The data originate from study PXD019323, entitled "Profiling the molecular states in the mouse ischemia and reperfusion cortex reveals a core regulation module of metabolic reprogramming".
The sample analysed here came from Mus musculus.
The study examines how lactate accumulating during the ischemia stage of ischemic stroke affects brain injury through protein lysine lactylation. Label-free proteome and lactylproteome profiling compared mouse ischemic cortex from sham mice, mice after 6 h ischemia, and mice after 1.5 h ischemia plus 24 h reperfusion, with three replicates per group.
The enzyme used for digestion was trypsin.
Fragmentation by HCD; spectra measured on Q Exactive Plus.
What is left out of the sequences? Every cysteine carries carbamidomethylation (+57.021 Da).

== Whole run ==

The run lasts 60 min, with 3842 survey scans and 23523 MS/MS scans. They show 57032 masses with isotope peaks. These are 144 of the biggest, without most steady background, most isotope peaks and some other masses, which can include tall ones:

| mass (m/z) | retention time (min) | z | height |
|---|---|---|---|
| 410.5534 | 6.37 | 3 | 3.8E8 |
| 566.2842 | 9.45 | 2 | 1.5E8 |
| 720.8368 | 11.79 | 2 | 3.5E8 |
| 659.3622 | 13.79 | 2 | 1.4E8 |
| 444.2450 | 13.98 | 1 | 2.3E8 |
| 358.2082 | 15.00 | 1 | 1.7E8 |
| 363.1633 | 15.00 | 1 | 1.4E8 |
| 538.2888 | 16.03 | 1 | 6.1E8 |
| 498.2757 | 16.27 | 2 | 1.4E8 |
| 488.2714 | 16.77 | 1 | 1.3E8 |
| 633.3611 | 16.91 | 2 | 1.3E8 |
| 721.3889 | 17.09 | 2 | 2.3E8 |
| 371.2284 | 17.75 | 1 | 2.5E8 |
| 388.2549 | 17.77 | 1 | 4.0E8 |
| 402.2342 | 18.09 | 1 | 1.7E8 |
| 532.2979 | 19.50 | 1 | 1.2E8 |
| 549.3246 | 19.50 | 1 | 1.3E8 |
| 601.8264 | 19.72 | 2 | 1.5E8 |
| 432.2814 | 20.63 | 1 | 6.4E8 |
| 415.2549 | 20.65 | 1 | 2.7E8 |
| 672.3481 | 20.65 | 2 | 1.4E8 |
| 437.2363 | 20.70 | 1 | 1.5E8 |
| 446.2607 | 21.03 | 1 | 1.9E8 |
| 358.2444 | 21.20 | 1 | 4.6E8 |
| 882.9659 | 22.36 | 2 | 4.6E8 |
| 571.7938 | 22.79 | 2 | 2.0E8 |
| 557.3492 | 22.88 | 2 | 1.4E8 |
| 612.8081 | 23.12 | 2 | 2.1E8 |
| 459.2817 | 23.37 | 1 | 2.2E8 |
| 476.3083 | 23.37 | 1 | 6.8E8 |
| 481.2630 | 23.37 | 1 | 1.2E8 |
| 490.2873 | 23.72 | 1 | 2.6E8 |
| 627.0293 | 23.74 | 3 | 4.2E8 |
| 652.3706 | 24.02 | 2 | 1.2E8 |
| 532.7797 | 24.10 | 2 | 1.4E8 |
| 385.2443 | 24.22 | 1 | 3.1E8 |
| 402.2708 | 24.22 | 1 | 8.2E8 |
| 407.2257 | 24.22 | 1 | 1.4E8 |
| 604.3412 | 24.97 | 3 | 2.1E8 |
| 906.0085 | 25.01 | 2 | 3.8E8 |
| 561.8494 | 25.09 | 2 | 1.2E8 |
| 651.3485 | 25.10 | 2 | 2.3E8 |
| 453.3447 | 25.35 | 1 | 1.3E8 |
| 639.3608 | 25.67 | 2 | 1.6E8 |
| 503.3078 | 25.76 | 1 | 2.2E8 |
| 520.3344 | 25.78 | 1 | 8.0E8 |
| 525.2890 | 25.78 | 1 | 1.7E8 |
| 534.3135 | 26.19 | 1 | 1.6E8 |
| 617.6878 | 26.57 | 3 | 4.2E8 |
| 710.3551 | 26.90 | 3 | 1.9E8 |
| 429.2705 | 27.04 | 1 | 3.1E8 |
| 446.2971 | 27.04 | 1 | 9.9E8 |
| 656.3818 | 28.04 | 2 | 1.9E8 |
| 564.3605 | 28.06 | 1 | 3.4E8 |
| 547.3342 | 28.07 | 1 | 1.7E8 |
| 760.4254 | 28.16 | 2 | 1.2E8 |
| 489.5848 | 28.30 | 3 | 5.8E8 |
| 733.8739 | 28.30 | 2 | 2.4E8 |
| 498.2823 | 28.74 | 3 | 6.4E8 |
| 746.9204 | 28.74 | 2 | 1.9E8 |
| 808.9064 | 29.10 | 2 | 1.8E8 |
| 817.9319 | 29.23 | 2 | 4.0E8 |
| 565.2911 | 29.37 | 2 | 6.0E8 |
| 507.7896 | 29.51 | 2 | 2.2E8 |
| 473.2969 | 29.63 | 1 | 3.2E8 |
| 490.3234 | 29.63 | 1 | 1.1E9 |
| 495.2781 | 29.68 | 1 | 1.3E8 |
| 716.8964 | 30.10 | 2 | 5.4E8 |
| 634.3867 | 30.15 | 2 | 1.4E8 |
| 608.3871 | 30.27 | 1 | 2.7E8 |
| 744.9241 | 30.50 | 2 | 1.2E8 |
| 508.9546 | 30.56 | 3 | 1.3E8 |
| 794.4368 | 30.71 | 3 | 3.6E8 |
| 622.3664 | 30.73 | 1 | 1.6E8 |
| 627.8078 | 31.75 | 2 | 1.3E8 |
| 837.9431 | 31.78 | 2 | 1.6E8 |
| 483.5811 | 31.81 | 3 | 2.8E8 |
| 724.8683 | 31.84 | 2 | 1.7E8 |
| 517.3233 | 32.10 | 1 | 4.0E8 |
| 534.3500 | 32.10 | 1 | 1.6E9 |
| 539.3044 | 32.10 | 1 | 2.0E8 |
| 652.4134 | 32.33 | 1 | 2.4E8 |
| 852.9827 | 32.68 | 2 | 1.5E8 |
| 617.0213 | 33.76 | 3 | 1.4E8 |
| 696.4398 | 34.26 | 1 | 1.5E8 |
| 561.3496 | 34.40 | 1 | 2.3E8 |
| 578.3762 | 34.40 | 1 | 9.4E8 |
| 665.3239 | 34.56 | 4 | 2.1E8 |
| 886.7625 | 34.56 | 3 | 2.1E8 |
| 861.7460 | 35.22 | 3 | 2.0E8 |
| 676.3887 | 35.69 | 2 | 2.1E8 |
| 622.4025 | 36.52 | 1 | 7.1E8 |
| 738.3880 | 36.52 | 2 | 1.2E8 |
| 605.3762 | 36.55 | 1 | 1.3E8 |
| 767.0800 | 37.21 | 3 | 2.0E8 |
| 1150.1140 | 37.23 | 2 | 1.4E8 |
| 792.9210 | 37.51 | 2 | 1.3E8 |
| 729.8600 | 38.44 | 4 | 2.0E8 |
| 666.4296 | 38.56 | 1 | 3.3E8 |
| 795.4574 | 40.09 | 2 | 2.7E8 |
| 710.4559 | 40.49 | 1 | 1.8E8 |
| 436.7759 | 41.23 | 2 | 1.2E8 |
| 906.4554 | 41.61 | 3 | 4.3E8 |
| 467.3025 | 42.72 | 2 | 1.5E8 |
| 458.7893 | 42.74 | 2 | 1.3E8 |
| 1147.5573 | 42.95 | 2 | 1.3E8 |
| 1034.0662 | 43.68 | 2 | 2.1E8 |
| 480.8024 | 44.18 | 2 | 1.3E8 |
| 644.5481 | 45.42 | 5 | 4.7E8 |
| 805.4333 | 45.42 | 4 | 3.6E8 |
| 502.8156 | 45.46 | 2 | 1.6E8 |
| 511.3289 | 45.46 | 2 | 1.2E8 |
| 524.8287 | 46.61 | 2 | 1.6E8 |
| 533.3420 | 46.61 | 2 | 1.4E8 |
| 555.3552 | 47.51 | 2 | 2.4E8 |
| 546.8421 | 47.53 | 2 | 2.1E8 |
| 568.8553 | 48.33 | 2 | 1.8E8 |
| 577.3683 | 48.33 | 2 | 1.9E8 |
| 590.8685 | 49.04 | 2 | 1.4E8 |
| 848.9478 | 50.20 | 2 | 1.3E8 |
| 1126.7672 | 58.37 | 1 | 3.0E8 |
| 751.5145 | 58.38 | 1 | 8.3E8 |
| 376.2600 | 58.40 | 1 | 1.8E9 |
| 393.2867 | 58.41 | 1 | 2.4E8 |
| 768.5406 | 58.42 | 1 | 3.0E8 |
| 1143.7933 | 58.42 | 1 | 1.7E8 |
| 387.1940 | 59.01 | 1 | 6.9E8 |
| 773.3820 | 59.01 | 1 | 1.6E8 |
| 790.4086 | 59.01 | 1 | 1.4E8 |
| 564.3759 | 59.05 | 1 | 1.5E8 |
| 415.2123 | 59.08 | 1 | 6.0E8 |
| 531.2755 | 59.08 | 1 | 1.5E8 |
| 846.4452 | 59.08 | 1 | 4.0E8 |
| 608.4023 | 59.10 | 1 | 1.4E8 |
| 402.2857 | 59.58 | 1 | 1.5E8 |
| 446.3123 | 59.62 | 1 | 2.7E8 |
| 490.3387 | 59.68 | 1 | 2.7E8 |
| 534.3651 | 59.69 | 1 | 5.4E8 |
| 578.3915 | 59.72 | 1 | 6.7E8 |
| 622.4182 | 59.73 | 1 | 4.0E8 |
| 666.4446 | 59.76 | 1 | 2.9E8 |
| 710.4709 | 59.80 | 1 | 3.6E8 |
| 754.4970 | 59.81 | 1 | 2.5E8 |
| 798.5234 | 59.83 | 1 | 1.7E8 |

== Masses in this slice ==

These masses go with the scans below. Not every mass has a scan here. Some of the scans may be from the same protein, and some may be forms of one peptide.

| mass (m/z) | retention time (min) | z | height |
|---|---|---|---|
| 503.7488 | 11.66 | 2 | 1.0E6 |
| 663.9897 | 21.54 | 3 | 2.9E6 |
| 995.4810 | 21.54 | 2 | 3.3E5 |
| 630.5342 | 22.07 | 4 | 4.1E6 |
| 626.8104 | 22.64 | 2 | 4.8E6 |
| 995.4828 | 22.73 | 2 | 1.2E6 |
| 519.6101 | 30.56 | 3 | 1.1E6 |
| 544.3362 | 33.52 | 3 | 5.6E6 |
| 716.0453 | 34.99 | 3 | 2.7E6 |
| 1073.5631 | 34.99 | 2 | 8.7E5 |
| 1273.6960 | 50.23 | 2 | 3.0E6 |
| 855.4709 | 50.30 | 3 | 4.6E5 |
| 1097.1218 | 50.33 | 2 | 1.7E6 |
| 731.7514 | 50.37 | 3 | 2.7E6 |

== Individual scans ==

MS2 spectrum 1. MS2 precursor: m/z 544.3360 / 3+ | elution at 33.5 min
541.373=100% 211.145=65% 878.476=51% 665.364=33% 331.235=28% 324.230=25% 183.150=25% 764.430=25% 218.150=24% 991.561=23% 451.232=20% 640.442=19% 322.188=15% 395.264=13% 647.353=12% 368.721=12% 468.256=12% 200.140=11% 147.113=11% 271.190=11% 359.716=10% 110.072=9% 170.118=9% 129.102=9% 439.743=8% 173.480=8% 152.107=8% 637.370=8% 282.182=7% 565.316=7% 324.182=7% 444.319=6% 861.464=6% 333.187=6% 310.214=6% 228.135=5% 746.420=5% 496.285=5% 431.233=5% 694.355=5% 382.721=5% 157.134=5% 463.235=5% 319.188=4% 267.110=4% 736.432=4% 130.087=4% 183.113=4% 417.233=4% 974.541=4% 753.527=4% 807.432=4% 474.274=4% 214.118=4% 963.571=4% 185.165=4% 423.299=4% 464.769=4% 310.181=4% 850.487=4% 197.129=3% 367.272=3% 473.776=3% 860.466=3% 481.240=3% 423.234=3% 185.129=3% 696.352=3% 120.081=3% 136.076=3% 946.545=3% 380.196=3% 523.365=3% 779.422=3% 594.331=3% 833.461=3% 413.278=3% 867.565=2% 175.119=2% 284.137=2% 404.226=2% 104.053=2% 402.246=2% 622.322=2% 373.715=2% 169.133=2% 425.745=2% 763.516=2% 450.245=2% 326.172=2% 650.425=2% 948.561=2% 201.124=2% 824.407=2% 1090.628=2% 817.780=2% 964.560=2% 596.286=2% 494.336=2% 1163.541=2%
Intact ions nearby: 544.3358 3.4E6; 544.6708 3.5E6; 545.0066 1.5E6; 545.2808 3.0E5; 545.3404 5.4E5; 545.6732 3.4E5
Interpreted peaks:
y1 +K	147.113
y2 +A	218.150
y3 +I	331.235
y4 +L	444.319
y5 +P	541.373
y5 2+	271.190
y6 +V	640.442
y7 +I	753.527
y8 +N	867.565
b2 +AL	185.129
b3 +H	322.188
b4 +E	451.232
b5 +K(hib)	665.364
b5 2+	333.187
b6 +V	764.430
b6 2+	382.721
b7 +N	878.476
b7 2+	439.743
b8 +I	991.561
b8 2+	496.285
b9 +V	1090.628
y1-H2O	129.102
y1-NH3	130.087
y2-H2O	200.140
y2-NH3	201.124
b5-H2O	647.353
b5-H2O 2+	324.182
b6-H2O	746.420
b6-H2O 2+	373.715
b7-H2O	860.466
b7-NH3 2+	431.233
b8-NH3	974.541
a2	157.134
a4	423.234
a5	637.370
a6	736.432
a7	850.487
a8	963.571
int VP-CO	169.133
int PL-CO	183.150
int VP	197.129
int PL	211.145
int VN	214.118
int NI	228.135
int HE	267.110
int IVP	310.214
int PLI	324.230
int LHE	380.196
int PLIA	395.264
int IVPL	423.299
int HEK(hib)-H2O	463.235
int HEK(hib)	481.240
int LHEK(hib)	594.331
immonium H	110.072
Best hit: ALHEK(hib)VNIVPLIAK
Match confidence: high
Alternative assignments: n/a

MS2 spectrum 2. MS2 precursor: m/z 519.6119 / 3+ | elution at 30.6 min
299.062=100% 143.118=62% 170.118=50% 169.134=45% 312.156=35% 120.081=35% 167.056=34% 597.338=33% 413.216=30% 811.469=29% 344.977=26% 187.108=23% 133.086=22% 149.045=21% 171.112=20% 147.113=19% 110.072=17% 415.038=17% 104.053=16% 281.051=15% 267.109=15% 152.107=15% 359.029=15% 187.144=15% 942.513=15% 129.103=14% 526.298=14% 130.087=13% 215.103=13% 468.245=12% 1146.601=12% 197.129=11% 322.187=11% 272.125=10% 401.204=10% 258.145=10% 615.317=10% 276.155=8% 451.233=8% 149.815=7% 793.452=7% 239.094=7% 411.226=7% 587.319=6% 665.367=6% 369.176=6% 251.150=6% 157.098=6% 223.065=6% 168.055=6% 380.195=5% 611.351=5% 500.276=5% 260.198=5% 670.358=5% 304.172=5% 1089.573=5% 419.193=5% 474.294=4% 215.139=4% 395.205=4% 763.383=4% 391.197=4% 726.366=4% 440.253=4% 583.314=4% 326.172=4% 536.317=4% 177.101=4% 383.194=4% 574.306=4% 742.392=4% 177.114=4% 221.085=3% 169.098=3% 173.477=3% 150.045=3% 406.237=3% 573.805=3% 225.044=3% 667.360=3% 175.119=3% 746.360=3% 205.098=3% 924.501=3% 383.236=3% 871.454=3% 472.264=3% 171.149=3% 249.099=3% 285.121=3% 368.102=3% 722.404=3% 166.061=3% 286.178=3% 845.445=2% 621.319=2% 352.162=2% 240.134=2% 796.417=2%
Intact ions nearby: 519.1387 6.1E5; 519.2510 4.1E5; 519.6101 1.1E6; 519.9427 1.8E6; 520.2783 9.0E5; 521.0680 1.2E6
Interpreted peaks:
y1 +K	147.113
y2 +E	276.155
y3 +H	413.216
y4 +L	526.298
y5 +A	597.338
y6 +K(hib)	811.469
y6 2+	406.237
y7 +M	942.513
y8 +F	1089.573
y9 +G	1146.601
y9 2+	573.805
b2 +PV	197.129
b3 +D	312.156
b4 +V	411.226
b5 +G	468.245
b6 +F	615.317
b7 +M	746.360
y1-H2O	129.103
y1-NH3	130.087
y2-H2O	258.145
y3-H2O	395.205
y6-H2O	793.452
y7-H2O	924.501
a2	169.134
a5	440.253
a6	587.319
int DVG	272.125
int ALH	322.187
int LHE	380.195
int DVGF	419.193
int ALHE	451.233
int K(hib)ALH	536.317
immonium M	104.053
immonium H	110.072
immonium F	120.081
y9 2+ 13C	574.306
Best hit: PVDVGFMK(hib)ALHEK
Match confidence: high
Alternative assignments: n/a

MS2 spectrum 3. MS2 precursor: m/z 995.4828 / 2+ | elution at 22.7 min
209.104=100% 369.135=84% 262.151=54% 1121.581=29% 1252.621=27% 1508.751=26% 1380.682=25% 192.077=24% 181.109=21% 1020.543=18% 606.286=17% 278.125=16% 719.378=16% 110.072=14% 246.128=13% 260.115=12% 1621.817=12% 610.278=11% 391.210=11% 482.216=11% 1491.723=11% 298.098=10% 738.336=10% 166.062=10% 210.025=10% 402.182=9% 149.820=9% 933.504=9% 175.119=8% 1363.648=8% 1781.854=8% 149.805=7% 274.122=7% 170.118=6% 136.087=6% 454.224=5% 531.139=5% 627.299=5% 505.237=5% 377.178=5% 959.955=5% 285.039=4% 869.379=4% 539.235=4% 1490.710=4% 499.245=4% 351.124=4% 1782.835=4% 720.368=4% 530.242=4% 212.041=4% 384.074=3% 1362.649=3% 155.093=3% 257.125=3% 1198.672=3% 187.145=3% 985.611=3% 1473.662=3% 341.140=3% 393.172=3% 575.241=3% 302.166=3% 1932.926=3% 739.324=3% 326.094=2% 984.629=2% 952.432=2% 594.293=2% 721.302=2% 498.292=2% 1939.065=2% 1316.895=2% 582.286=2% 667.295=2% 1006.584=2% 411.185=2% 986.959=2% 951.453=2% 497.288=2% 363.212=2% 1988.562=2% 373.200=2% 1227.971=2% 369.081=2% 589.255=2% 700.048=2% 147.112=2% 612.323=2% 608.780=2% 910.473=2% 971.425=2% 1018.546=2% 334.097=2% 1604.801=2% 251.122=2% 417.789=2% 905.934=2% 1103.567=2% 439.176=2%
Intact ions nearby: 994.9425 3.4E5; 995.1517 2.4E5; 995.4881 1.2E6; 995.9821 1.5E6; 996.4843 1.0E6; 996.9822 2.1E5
Interpreted peaks:
y1 +R	175.119
y2 +S	262.151
y3 +D	377.178
y4 +Q	505.237
y5 +T	606.286
y7 +K(hib)L	933.504
y8 +S	1020.543
y9 +T	1121.581
y10 +M	1252.621
y11 +Q	1380.682
y12 +Q	1508.751
y13 +I	1621.817
y14 +C	1781.854
y15 2+ +H	959.955
b2 +AH	209.104
b3 +C	369.135
b4 +I	482.216
b5 +Q	610.278
b6 +Q	738.336
b7 +M	869.379
y5-NH3	589.255
y9-H2O	1103.567
y11-NH3	1363.648
y12-NH3	1491.723
y13-NH3	1604.801
y15-NH3 2+	951.453
b3-H2O	351.124
b10-H2O 2+	627.299
a2	181.109
a3	341.140
a4	454.224
a5	582.286
prec-NH3 2+	986.959
int CI-CO	246.128
int QQ	257.125
int CI	274.122
int HC	298.098
int CIQ	402.182
int HCI	411.185
int CIQQ	530.242
immonium H	110.072
Best hit: AHCIQQMTSK(hib)LTQDSR
Match confidence: high
Alternative assignments: n/a

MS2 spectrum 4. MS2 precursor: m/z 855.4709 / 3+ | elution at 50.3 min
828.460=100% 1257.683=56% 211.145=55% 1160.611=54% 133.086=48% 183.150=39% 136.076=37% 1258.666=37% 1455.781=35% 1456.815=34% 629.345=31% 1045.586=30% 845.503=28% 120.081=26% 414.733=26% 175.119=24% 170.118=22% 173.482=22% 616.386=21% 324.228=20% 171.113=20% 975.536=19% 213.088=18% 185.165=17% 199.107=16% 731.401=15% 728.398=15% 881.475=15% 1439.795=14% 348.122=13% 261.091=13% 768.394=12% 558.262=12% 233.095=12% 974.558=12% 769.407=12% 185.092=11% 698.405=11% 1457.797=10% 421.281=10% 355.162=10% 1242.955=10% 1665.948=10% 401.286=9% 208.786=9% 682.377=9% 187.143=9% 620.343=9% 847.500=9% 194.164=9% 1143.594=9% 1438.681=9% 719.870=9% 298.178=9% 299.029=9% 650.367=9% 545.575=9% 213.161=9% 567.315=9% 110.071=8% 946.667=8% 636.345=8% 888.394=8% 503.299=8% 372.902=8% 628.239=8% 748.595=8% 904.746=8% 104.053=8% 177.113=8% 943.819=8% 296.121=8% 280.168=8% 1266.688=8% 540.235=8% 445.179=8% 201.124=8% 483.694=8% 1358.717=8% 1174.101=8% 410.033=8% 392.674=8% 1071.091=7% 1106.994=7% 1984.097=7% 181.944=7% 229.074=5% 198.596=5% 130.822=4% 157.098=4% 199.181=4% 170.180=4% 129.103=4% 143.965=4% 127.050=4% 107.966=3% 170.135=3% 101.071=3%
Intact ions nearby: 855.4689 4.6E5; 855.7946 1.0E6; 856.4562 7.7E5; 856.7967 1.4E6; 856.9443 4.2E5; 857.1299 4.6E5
Interpreted peaks:
y1 +R	175.119
y3 +LI	401.286
y6 +TEK(hib)	845.503
y7 +E	974.558
y8 +A	1045.586
y9 +D	1160.611
y10 +P	1257.683
y10 2+	629.345
y11 +T	1358.717
y12 +P	1455.781
y12 2+	728.398
b2 +ME	261.091
b3 +S	348.122
b4 +P	445.179
b5 +I	558.262
b7 +PI	768.394
b8 +L	881.475
y9-NH3	1143.594
y10-H2O 2+	620.343
y12-NH3 2+	719.870
a2	233.095
int SPI-H2O	280.168
int SPI	298.178
int IPI	324.228
int PIPI	421.281
immonium M	104.053
Best hit: MESPIPILP(ox)LPTPDAETEK(hib)LIR as its M+2 isotope
Match confidence: low
Alternative assignments: n/a

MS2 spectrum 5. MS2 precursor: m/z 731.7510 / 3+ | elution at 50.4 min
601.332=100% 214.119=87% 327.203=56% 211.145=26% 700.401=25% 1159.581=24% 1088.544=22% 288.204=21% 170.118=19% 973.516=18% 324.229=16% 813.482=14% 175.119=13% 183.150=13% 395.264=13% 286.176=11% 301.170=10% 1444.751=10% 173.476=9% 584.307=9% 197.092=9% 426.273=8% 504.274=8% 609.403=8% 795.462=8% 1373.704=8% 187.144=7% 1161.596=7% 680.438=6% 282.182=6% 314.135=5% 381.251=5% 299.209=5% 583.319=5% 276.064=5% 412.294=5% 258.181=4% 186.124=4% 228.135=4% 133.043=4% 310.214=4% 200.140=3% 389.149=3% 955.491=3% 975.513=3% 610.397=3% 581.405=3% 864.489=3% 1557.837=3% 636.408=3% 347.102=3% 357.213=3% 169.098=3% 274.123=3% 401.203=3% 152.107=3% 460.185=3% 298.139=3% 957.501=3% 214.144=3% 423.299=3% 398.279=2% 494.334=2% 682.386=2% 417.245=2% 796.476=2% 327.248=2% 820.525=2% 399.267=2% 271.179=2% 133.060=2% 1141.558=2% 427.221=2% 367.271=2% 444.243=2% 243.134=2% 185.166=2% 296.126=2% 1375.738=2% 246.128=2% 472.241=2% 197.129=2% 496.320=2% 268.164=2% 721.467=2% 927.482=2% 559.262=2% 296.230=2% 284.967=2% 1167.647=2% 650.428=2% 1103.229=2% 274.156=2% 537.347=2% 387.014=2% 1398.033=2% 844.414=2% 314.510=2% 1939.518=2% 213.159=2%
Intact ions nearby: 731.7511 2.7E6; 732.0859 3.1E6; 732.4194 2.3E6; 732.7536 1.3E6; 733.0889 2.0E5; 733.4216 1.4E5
Interpreted peaks:
y1 +R	175.119
y2 +I	288.204
y3 +E	417.245
y4 +S	504.274
y5 +P	601.332
y5 2+	301.170
y6 +V	700.401
y7 +L	813.482
y8 +C	973.516
y9 +D	1088.544
y10 +A	1159.581
y11 +K(hib)	1373.704
y12 +A	1444.751
y13 +I	1557.837
b2 +VN	214.119
b3 +I	327.203
b4 +V	426.273
b6 +PL	636.408
b8 +IA	820.525
y2-NH3	271.179
y5-H2O	583.319
y5-NH3	584.307
y6-H2O	682.386
b2-NH3	197.092
a2	186.124
a3	299.209
a4	398.279
int PL-CO	183.150
int IV-CO	185.166
int VP	197.129
int NI-CO	200.140
int PL	211.145
int IV	213.159
int NI	228.135
int EI	243.134
int CL-CO	246.128
int AK(hib)-CO	258.181
int CL	274.123
int DC	276.064
int AK(hib)	286.176
int PSE-H2O	296.126
int IVP	310.214
int PSE	314.135
int PLI	324.229
int ADC	347.102
int AK(hib)A	357.213
int DCL	389.149
int PLIA	395.264
int K(hib)AD	401.203
int IVPL	423.299
int PSEI	427.221
int ADCL	460.185
int AK(hib)AD	472.241
int PLIAK(hib)A	680.438
immonium C(cam)	133.043
Best hit: VNIVPLIAK(hib)ADCLVPSEIR
Match confidence: high
Alternative assignments: n/a

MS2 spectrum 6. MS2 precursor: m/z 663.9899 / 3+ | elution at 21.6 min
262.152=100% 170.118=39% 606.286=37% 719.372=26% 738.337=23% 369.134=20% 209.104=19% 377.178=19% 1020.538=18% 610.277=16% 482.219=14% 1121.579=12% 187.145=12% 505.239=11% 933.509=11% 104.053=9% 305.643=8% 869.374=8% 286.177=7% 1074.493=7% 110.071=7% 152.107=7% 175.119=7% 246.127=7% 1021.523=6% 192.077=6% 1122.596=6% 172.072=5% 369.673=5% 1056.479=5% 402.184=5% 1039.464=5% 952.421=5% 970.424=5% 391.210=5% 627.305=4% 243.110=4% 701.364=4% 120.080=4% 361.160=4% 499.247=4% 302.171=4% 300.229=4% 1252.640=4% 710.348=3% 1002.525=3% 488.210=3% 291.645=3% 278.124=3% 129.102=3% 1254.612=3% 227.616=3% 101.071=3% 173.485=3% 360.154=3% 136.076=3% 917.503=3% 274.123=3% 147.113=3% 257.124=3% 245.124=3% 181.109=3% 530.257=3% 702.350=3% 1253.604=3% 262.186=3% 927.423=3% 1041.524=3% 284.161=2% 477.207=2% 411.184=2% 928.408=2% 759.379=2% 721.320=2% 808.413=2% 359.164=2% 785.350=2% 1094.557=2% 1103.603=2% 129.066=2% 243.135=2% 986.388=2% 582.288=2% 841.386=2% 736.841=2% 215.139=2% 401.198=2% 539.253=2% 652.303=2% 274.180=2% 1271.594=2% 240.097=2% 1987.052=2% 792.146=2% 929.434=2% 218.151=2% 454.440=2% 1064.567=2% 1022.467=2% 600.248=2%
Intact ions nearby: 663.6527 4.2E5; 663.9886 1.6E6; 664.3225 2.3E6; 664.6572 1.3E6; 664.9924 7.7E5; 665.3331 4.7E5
The same neutral mass as scan 3, in a different charge state. Recurring here: that scan's y1, y2, y3, y4, y5, y7, y8 and y9.
Interpreted peaks:
y1 +R	175.119
y2 +S	262.152
y3 +D	377.178
y4 +Q	505.239
y5 +T	606.286
y6 +L	719.372
y7 +K(hib)	933.509
y8 +S	1020.538
y9 +T	1121.579
b2 +AH	209.104
b3 +C	369.134
b4 +I	482.219
b5 +Q	610.277
b5 2+	305.643
b6 +Q	738.337
b6 2+	369.673
b7 +M	869.374
b8 +T	970.424
b10 +SK(hib)	1271.594
y2-NH3	245.124
y3-H2O	359.164
y3-NH3	360.154
y4-NH3	488.210
y6-H2O	701.364
y6-NH3	702.350
y8-H2O	1002.525
b6-NH3	721.320
b6-NH3 2+	361.160
b8-H2O	952.421
b8-NH3 2+	477.207
a2	181.109
a7	841.386
int LT-CO	187.145
int LT	215.139
int CI-CO	246.127
int QQ	257.124
int CI	274.123
int SK(hib)-CO	274.180
int SK(hib)-H2O	284.161
int SK(hib)	302.171
int CIQ	402.184
int HCI	411.184
immonium Q	101.071
immonium M	104.053
immonium H	110.071
Best hit: AHCIQQMTSK(hib)LTQDSR
Match confidence: high
Alternative assignments: n/a

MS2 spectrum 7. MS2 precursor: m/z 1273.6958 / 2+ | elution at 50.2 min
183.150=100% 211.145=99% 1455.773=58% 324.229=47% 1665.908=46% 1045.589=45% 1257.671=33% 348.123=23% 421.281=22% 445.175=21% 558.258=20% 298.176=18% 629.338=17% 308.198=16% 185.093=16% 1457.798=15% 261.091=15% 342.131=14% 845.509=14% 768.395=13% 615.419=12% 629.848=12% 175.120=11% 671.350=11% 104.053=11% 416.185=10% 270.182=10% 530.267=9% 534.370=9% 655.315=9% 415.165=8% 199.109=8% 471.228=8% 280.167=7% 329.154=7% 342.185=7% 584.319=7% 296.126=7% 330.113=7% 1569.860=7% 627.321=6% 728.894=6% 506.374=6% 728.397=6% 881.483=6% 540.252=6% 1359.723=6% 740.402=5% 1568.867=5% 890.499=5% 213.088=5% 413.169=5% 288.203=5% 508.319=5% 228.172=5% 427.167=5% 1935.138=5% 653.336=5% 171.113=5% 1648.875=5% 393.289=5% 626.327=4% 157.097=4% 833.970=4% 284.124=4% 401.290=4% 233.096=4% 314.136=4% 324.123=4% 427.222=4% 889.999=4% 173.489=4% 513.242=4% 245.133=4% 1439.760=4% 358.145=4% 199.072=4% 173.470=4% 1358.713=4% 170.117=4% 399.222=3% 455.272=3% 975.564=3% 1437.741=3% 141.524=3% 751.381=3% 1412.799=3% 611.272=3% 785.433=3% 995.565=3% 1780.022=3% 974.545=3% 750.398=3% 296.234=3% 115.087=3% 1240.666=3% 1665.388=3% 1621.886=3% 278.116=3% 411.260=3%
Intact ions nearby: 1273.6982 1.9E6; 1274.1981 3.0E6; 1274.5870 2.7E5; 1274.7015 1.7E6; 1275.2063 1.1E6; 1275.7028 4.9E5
Interpreted peaks:
y1 +R	175.120
y2 +I	288.203
y3 +L	401.290
y4 +K(hib)	615.419
y6 +TE	845.509
y7 +E	974.545
y8 +A	1045.589
y10 +PD	1257.671
y11 +T	1358.713
y12 +P	1455.773
y12 2+	728.397
y13 +L	1568.867
y14 +P	1665.908
y15 2+ +L	889.999
b2 +ME	261.091
b3 +S	348.123
b4 +P	445.175
b5 +I	558.258
b6 +P	655.315
b7 +I	768.395
b8 +L	881.483
y11-NH3 2+	671.350
y12-H2O	1437.741
y14-NH3	1648.875
b3-H2O	330.113
b4-H2O	427.167
b5-H2O	540.252
a2	233.096
a5	530.267
a6	627.321
a7	740.402
int SPI-H2O	280.167
int PDA	284.124
int ESP-H2O	296.126
int SPI	298.176
int PIP	308.198
int ESP	314.136
int IPI	324.229
int PDAE	413.169
int PIPI	421.281
int ESPI	427.222
int PTPDAE	611.272
immonium M	104.053
y12 2+ 13C	728.894
y15 2+ 13C	890.499
y11 13C	1359.723
y13 13C	1569.860
Best hit: MESPIPILPLPTPDAETEK(hib)LIR
Match confidence: high
Alternative assignments: n/a

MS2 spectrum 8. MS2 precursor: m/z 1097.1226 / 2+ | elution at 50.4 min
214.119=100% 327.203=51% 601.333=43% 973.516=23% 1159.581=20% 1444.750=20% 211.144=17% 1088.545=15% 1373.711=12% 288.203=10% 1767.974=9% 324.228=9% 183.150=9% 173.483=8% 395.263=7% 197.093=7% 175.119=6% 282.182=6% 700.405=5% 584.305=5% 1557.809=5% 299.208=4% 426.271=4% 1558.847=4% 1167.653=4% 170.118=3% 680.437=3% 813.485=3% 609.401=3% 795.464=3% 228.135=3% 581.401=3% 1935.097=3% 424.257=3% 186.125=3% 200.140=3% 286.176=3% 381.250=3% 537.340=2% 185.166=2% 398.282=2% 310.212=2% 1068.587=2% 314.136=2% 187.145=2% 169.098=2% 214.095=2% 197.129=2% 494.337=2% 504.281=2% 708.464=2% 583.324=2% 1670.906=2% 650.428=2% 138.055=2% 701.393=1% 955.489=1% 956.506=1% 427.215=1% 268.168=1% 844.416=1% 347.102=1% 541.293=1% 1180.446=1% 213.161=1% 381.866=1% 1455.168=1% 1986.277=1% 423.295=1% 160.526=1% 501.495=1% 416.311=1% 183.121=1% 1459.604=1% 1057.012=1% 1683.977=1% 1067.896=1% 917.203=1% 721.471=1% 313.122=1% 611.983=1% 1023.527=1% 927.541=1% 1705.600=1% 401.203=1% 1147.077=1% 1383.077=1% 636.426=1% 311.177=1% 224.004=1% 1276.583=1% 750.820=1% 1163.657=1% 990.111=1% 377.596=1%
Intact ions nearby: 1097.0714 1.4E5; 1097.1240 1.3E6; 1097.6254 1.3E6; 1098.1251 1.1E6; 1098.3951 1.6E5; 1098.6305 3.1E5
The same neutral mass as scan 5, in a different charge state and at about the same time. Recurring here: that scan's y5, y6, y7, y8, y9, y10, y11 and y12.
Interpreted peaks:
y1 +R	175.119
y2 +I	288.203
y4 +SE	504.281
y5 +P	601.333
y6 +V	700.405
y7 +L	813.485
y8 +C	973.516
y9 +D	1088.545
y10 +A	1159.581
y11 +K(hib)	1373.711
y12 +A	1444.750
y14 +LI	1670.906
y15 +P	1767.974
b2 +VN	214.119
b3 +I	327.203
b4 +V	426.271
y5-H2O	583.324
y5-NH3	584.305
b2-NH3	197.093
a2	186.125
a3	299.208
int PL-CO	183.150
int IV-CO	185.166
int VP	197.129
int NI-CO	200.140
int PL	211.144
int IV	213.161
int NI	228.135
int AK(hib)	286.176
int IVP	310.212
int PSE	314.136
int PLI	324.228
int ADC	347.102
int K(hib)AD	401.203
int IVPL	423.295
int NIVP	424.257
int PLIAK(hib)	609.401
int PLIAK(hib)A	680.437
Best hit: VNIVPLIAK(hib)ADCLVPSEIR
Match confidence: high
Alternative assignments: n/a

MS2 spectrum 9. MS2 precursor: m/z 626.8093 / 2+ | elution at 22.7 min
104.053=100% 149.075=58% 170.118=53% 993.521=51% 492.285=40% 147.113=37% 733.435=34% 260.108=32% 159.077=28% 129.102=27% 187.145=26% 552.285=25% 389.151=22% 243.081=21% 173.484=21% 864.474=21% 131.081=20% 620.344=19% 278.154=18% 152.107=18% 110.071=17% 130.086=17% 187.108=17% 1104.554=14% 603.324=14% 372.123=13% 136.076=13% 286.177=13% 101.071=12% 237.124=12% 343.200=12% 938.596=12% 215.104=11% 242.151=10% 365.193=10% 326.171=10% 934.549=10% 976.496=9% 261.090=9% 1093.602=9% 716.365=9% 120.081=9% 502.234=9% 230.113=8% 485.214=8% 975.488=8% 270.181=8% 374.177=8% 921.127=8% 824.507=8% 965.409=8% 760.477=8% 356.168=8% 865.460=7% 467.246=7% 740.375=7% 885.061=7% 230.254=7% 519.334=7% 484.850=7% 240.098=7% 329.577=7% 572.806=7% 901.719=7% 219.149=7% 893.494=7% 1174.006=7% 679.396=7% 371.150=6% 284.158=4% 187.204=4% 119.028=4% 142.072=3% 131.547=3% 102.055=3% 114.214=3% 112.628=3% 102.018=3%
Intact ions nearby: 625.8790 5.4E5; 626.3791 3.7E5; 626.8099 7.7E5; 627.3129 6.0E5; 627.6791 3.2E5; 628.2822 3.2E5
Interpreted peaks:
y1 +K	147.113
y2 +M	278.154
y3 +K(hib)	492.285
y4 +Q	620.344
y5 +L	733.435
y6 +M	864.474
y7 +E	993.521
b2 +MQ	260.108
b3 +E	389.151
y1-H2O	129.102
y1-NH3	130.086
y4-NH3	603.324
y7-H2O	975.488
y7-NH3	976.496
y8-NH3	1104.554
y8-H2O 2+	552.285
b2-NH3	243.081
b3-NH3	372.123
int LQ	242.151
int EM	261.090
int QK(hib)	343.200
int EML-H2O	356.168
int EML	374.177
int QEML	502.234
immonium Q	101.071
immonium E	102.055
immonium M	104.053
Best hit: MQEMLQK(hib)MK
Match confidence: high
Alternative assignments: n/a

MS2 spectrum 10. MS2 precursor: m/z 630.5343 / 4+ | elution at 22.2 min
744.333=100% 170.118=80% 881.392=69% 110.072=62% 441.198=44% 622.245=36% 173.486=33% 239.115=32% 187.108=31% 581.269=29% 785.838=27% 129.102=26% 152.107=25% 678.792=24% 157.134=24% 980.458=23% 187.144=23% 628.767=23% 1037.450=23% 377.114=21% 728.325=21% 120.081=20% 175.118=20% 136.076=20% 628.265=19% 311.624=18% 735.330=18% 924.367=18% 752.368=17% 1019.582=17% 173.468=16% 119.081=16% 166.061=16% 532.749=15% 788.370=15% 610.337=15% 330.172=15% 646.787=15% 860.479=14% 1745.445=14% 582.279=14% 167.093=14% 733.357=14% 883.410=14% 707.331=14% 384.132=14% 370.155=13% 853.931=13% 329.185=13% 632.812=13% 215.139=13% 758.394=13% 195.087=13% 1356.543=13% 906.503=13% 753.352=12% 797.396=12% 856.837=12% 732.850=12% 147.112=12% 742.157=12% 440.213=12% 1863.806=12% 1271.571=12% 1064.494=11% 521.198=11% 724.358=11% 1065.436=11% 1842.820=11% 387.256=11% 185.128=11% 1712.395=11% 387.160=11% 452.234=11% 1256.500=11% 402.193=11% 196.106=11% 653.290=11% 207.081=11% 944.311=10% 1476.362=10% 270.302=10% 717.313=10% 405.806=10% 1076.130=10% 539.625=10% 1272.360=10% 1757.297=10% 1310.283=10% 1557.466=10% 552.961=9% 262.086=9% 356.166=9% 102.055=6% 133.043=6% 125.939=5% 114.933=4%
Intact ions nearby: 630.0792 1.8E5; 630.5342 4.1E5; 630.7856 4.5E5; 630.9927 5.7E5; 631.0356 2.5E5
Interpreted peaks:
y1 +R	175.118
y3 +NY	452.234
y4 +E	581.269
y5 +Y	744.333
y6 +H	881.392
y6 2+	441.198
y7 +V	980.458
y9 2+ +CD	628.265
y10 +T	1356.543
y10 2+	678.792
y11 2+ +V	728.325
y12 2+ +D	785.838
y16 3+	717.313
b2 +TH	239.115
b3 +M	370.155
b5 +HD	622.245
b5 2+	311.624
b6 +L	735.330
b8 +K(hib)D	1064.494
b8 2+	532.749
b9 2+ +V	582.279
b10 2+ +T	632.812
a6	707.331
int TCD	377.114
int MHD	384.132
int HMHD	521.198
immonium E	102.055
immonium H	110.072
immonium C(cam)	133.043
immonium Y	136.076
y9 2+ 13C	628.767
Best hit: THMHDLK(hib)DVTCDVHYENYR
Match confidence: high
Alternative assignments: n/a

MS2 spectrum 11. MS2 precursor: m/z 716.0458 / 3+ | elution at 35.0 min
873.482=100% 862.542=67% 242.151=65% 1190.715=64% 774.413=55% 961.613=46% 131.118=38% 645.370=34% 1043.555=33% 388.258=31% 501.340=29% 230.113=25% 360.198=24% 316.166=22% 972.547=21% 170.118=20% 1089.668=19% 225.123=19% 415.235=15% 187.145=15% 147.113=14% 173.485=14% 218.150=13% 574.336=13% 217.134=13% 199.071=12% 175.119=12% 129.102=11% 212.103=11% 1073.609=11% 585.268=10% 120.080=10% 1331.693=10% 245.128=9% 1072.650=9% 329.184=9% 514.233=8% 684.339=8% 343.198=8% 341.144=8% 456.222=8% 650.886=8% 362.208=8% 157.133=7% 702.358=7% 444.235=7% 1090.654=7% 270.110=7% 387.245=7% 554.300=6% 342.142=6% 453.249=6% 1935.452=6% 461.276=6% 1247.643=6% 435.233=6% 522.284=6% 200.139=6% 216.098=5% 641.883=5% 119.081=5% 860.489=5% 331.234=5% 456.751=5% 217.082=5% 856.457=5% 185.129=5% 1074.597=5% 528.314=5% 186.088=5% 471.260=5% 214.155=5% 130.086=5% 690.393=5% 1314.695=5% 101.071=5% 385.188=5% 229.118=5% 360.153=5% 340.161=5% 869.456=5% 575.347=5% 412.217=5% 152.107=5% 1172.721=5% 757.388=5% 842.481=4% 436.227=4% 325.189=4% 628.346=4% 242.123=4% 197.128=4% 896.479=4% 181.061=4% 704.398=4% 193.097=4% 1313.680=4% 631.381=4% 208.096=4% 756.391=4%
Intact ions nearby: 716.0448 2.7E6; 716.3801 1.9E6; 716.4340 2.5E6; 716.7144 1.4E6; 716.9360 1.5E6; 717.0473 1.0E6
Interpreted peaks:
y1 +R	175.119
y3 +GQ	360.198
y4 +K(hib)	574.336
y5 +A	645.370
y6 +E	774.413
y7 +V	873.482
y8 +V	972.547
y9 +T	1073.609
y12 +GSN	1331.693
b2 +ES	217.082
b7	702.358
y5-NH3	628.346
y6-H2O	756.391
y6-NH3	757.388
y7-NH3	856.457
y12-H2O	1313.680
b2-H2O	199.071
b3-H2O	270.110
b5-H2O	514.233
b6-H2O	585.268
b7-H2O	684.339
int APF	316.166
int AK(hib)G	343.198
int GSNT	360.153
int PFAV	415.235
int AK(hib)GQ	471.260
immonium Q	101.071
immonium F	120.080
y12-H2O 13C	1314.695
Best hit: ESAPFAVIGSNTVVEAK(hib)GQR
Match confidence: high
Alternative assignments: n/a

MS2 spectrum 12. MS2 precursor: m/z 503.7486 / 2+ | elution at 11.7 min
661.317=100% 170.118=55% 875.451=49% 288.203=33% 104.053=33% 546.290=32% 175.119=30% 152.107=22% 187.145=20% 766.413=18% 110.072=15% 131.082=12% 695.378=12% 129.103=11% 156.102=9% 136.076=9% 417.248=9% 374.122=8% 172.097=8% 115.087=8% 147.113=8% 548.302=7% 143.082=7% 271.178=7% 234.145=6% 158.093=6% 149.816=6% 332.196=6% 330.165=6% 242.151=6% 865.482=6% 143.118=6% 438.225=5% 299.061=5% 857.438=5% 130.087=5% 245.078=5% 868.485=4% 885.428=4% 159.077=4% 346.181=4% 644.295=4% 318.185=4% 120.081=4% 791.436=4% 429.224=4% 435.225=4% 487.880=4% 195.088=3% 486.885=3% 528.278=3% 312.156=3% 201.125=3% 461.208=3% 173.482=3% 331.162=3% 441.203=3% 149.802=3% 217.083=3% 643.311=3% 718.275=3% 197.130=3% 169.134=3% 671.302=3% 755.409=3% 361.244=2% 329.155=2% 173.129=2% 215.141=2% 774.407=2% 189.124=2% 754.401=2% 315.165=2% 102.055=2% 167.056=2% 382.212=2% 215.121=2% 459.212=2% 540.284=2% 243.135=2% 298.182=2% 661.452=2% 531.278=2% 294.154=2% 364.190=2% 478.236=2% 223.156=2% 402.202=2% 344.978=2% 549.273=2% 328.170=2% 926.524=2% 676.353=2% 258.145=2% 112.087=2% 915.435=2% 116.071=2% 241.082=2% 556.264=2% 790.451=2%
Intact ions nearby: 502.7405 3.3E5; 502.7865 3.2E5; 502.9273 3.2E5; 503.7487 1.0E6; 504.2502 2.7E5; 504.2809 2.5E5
Interpreted peaks:
y1 +R	175.119
y2 +L	288.203
y3 +E	417.248
y4 +E	546.290
y5 +D	661.317
y5 2+	331.162
y6 +K(hib)	875.451
y6 2+	438.225
b2 +MK(hib)	346.181
b3 +D	461.208
y1-NH3	158.093
y2-NH3	271.178
y4-H2O	528.278
y5-H2O	643.311
y5-NH3	644.295
y6-H2O	857.438
y6-H2O 2+	429.224
b2-H2O	328.170
b2-NH3	329.155
a2	318.185
int EL-CO	215.141
int DE-CO	217.083
int EL	243.135
int DE	245.078
int K(hib)D	330.165
int DEE	374.122
int K(hib)DE	459.212
immonium E	102.055
immonium M	104.053
immonium R-NH3	112.087
Best hit: MK(hib)DEELR
Match confidence: high
Alternative assignments: n/a

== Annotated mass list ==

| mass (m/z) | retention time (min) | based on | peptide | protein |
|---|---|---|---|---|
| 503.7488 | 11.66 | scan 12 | MK(hib)DEELR | Septin5 |
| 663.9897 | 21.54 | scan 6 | AHCIQQMTSK(hib)LTQDSR | Septin5 |
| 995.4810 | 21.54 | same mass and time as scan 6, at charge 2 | AHCIQQMTSK(hib)LTQDSR | Septin5 |
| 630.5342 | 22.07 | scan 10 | THMHDLK(hib)DVTCDVHYENYR | Septin5 |
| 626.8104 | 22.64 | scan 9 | MQEMLQK(hib)MK | Septin5 |
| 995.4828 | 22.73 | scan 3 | AHCIQQMTSK(hib)LTQDSR | Septin5 |
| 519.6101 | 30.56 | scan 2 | PVDVGFMK(hib)ALHEK | Septin5 |
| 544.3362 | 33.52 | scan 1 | ALHEK(hib)VNIVPLIAK | Septin5 |
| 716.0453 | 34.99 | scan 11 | ESAPFAVIGSNTVVEAK(hib)GQR | Septin5 |
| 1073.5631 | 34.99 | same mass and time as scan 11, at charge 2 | ESAPFAVIGSNTVVEAK(hib)GQR | Septin5 |
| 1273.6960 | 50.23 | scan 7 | MESPIPILPLPTPDAETEK(hib)LIR | Septin5 |
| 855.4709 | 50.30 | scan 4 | MESPIPILP(ox)LPTPDAETEK(hib)LIR as its M+2 isotope (only a guess) | Septin5, if the peptide is right |
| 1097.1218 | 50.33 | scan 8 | VNIVPLIAK(hib)ADCLVPSEIR | Septin5 |
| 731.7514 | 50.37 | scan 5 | VNIVPLIAK(hib)ADCLVPSEIR | Septin5 |

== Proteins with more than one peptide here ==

- Scans 1, 2, 3, 5, 6, 7, 8, 9, 10, 11 and 12: 9 peptides of Septin-5 (Septin5, Q9Z2Q6). These scans cover residues 169-200, 240-259, 290-353 and 355-363 of its 369 residues. Scan 4 may belong here too.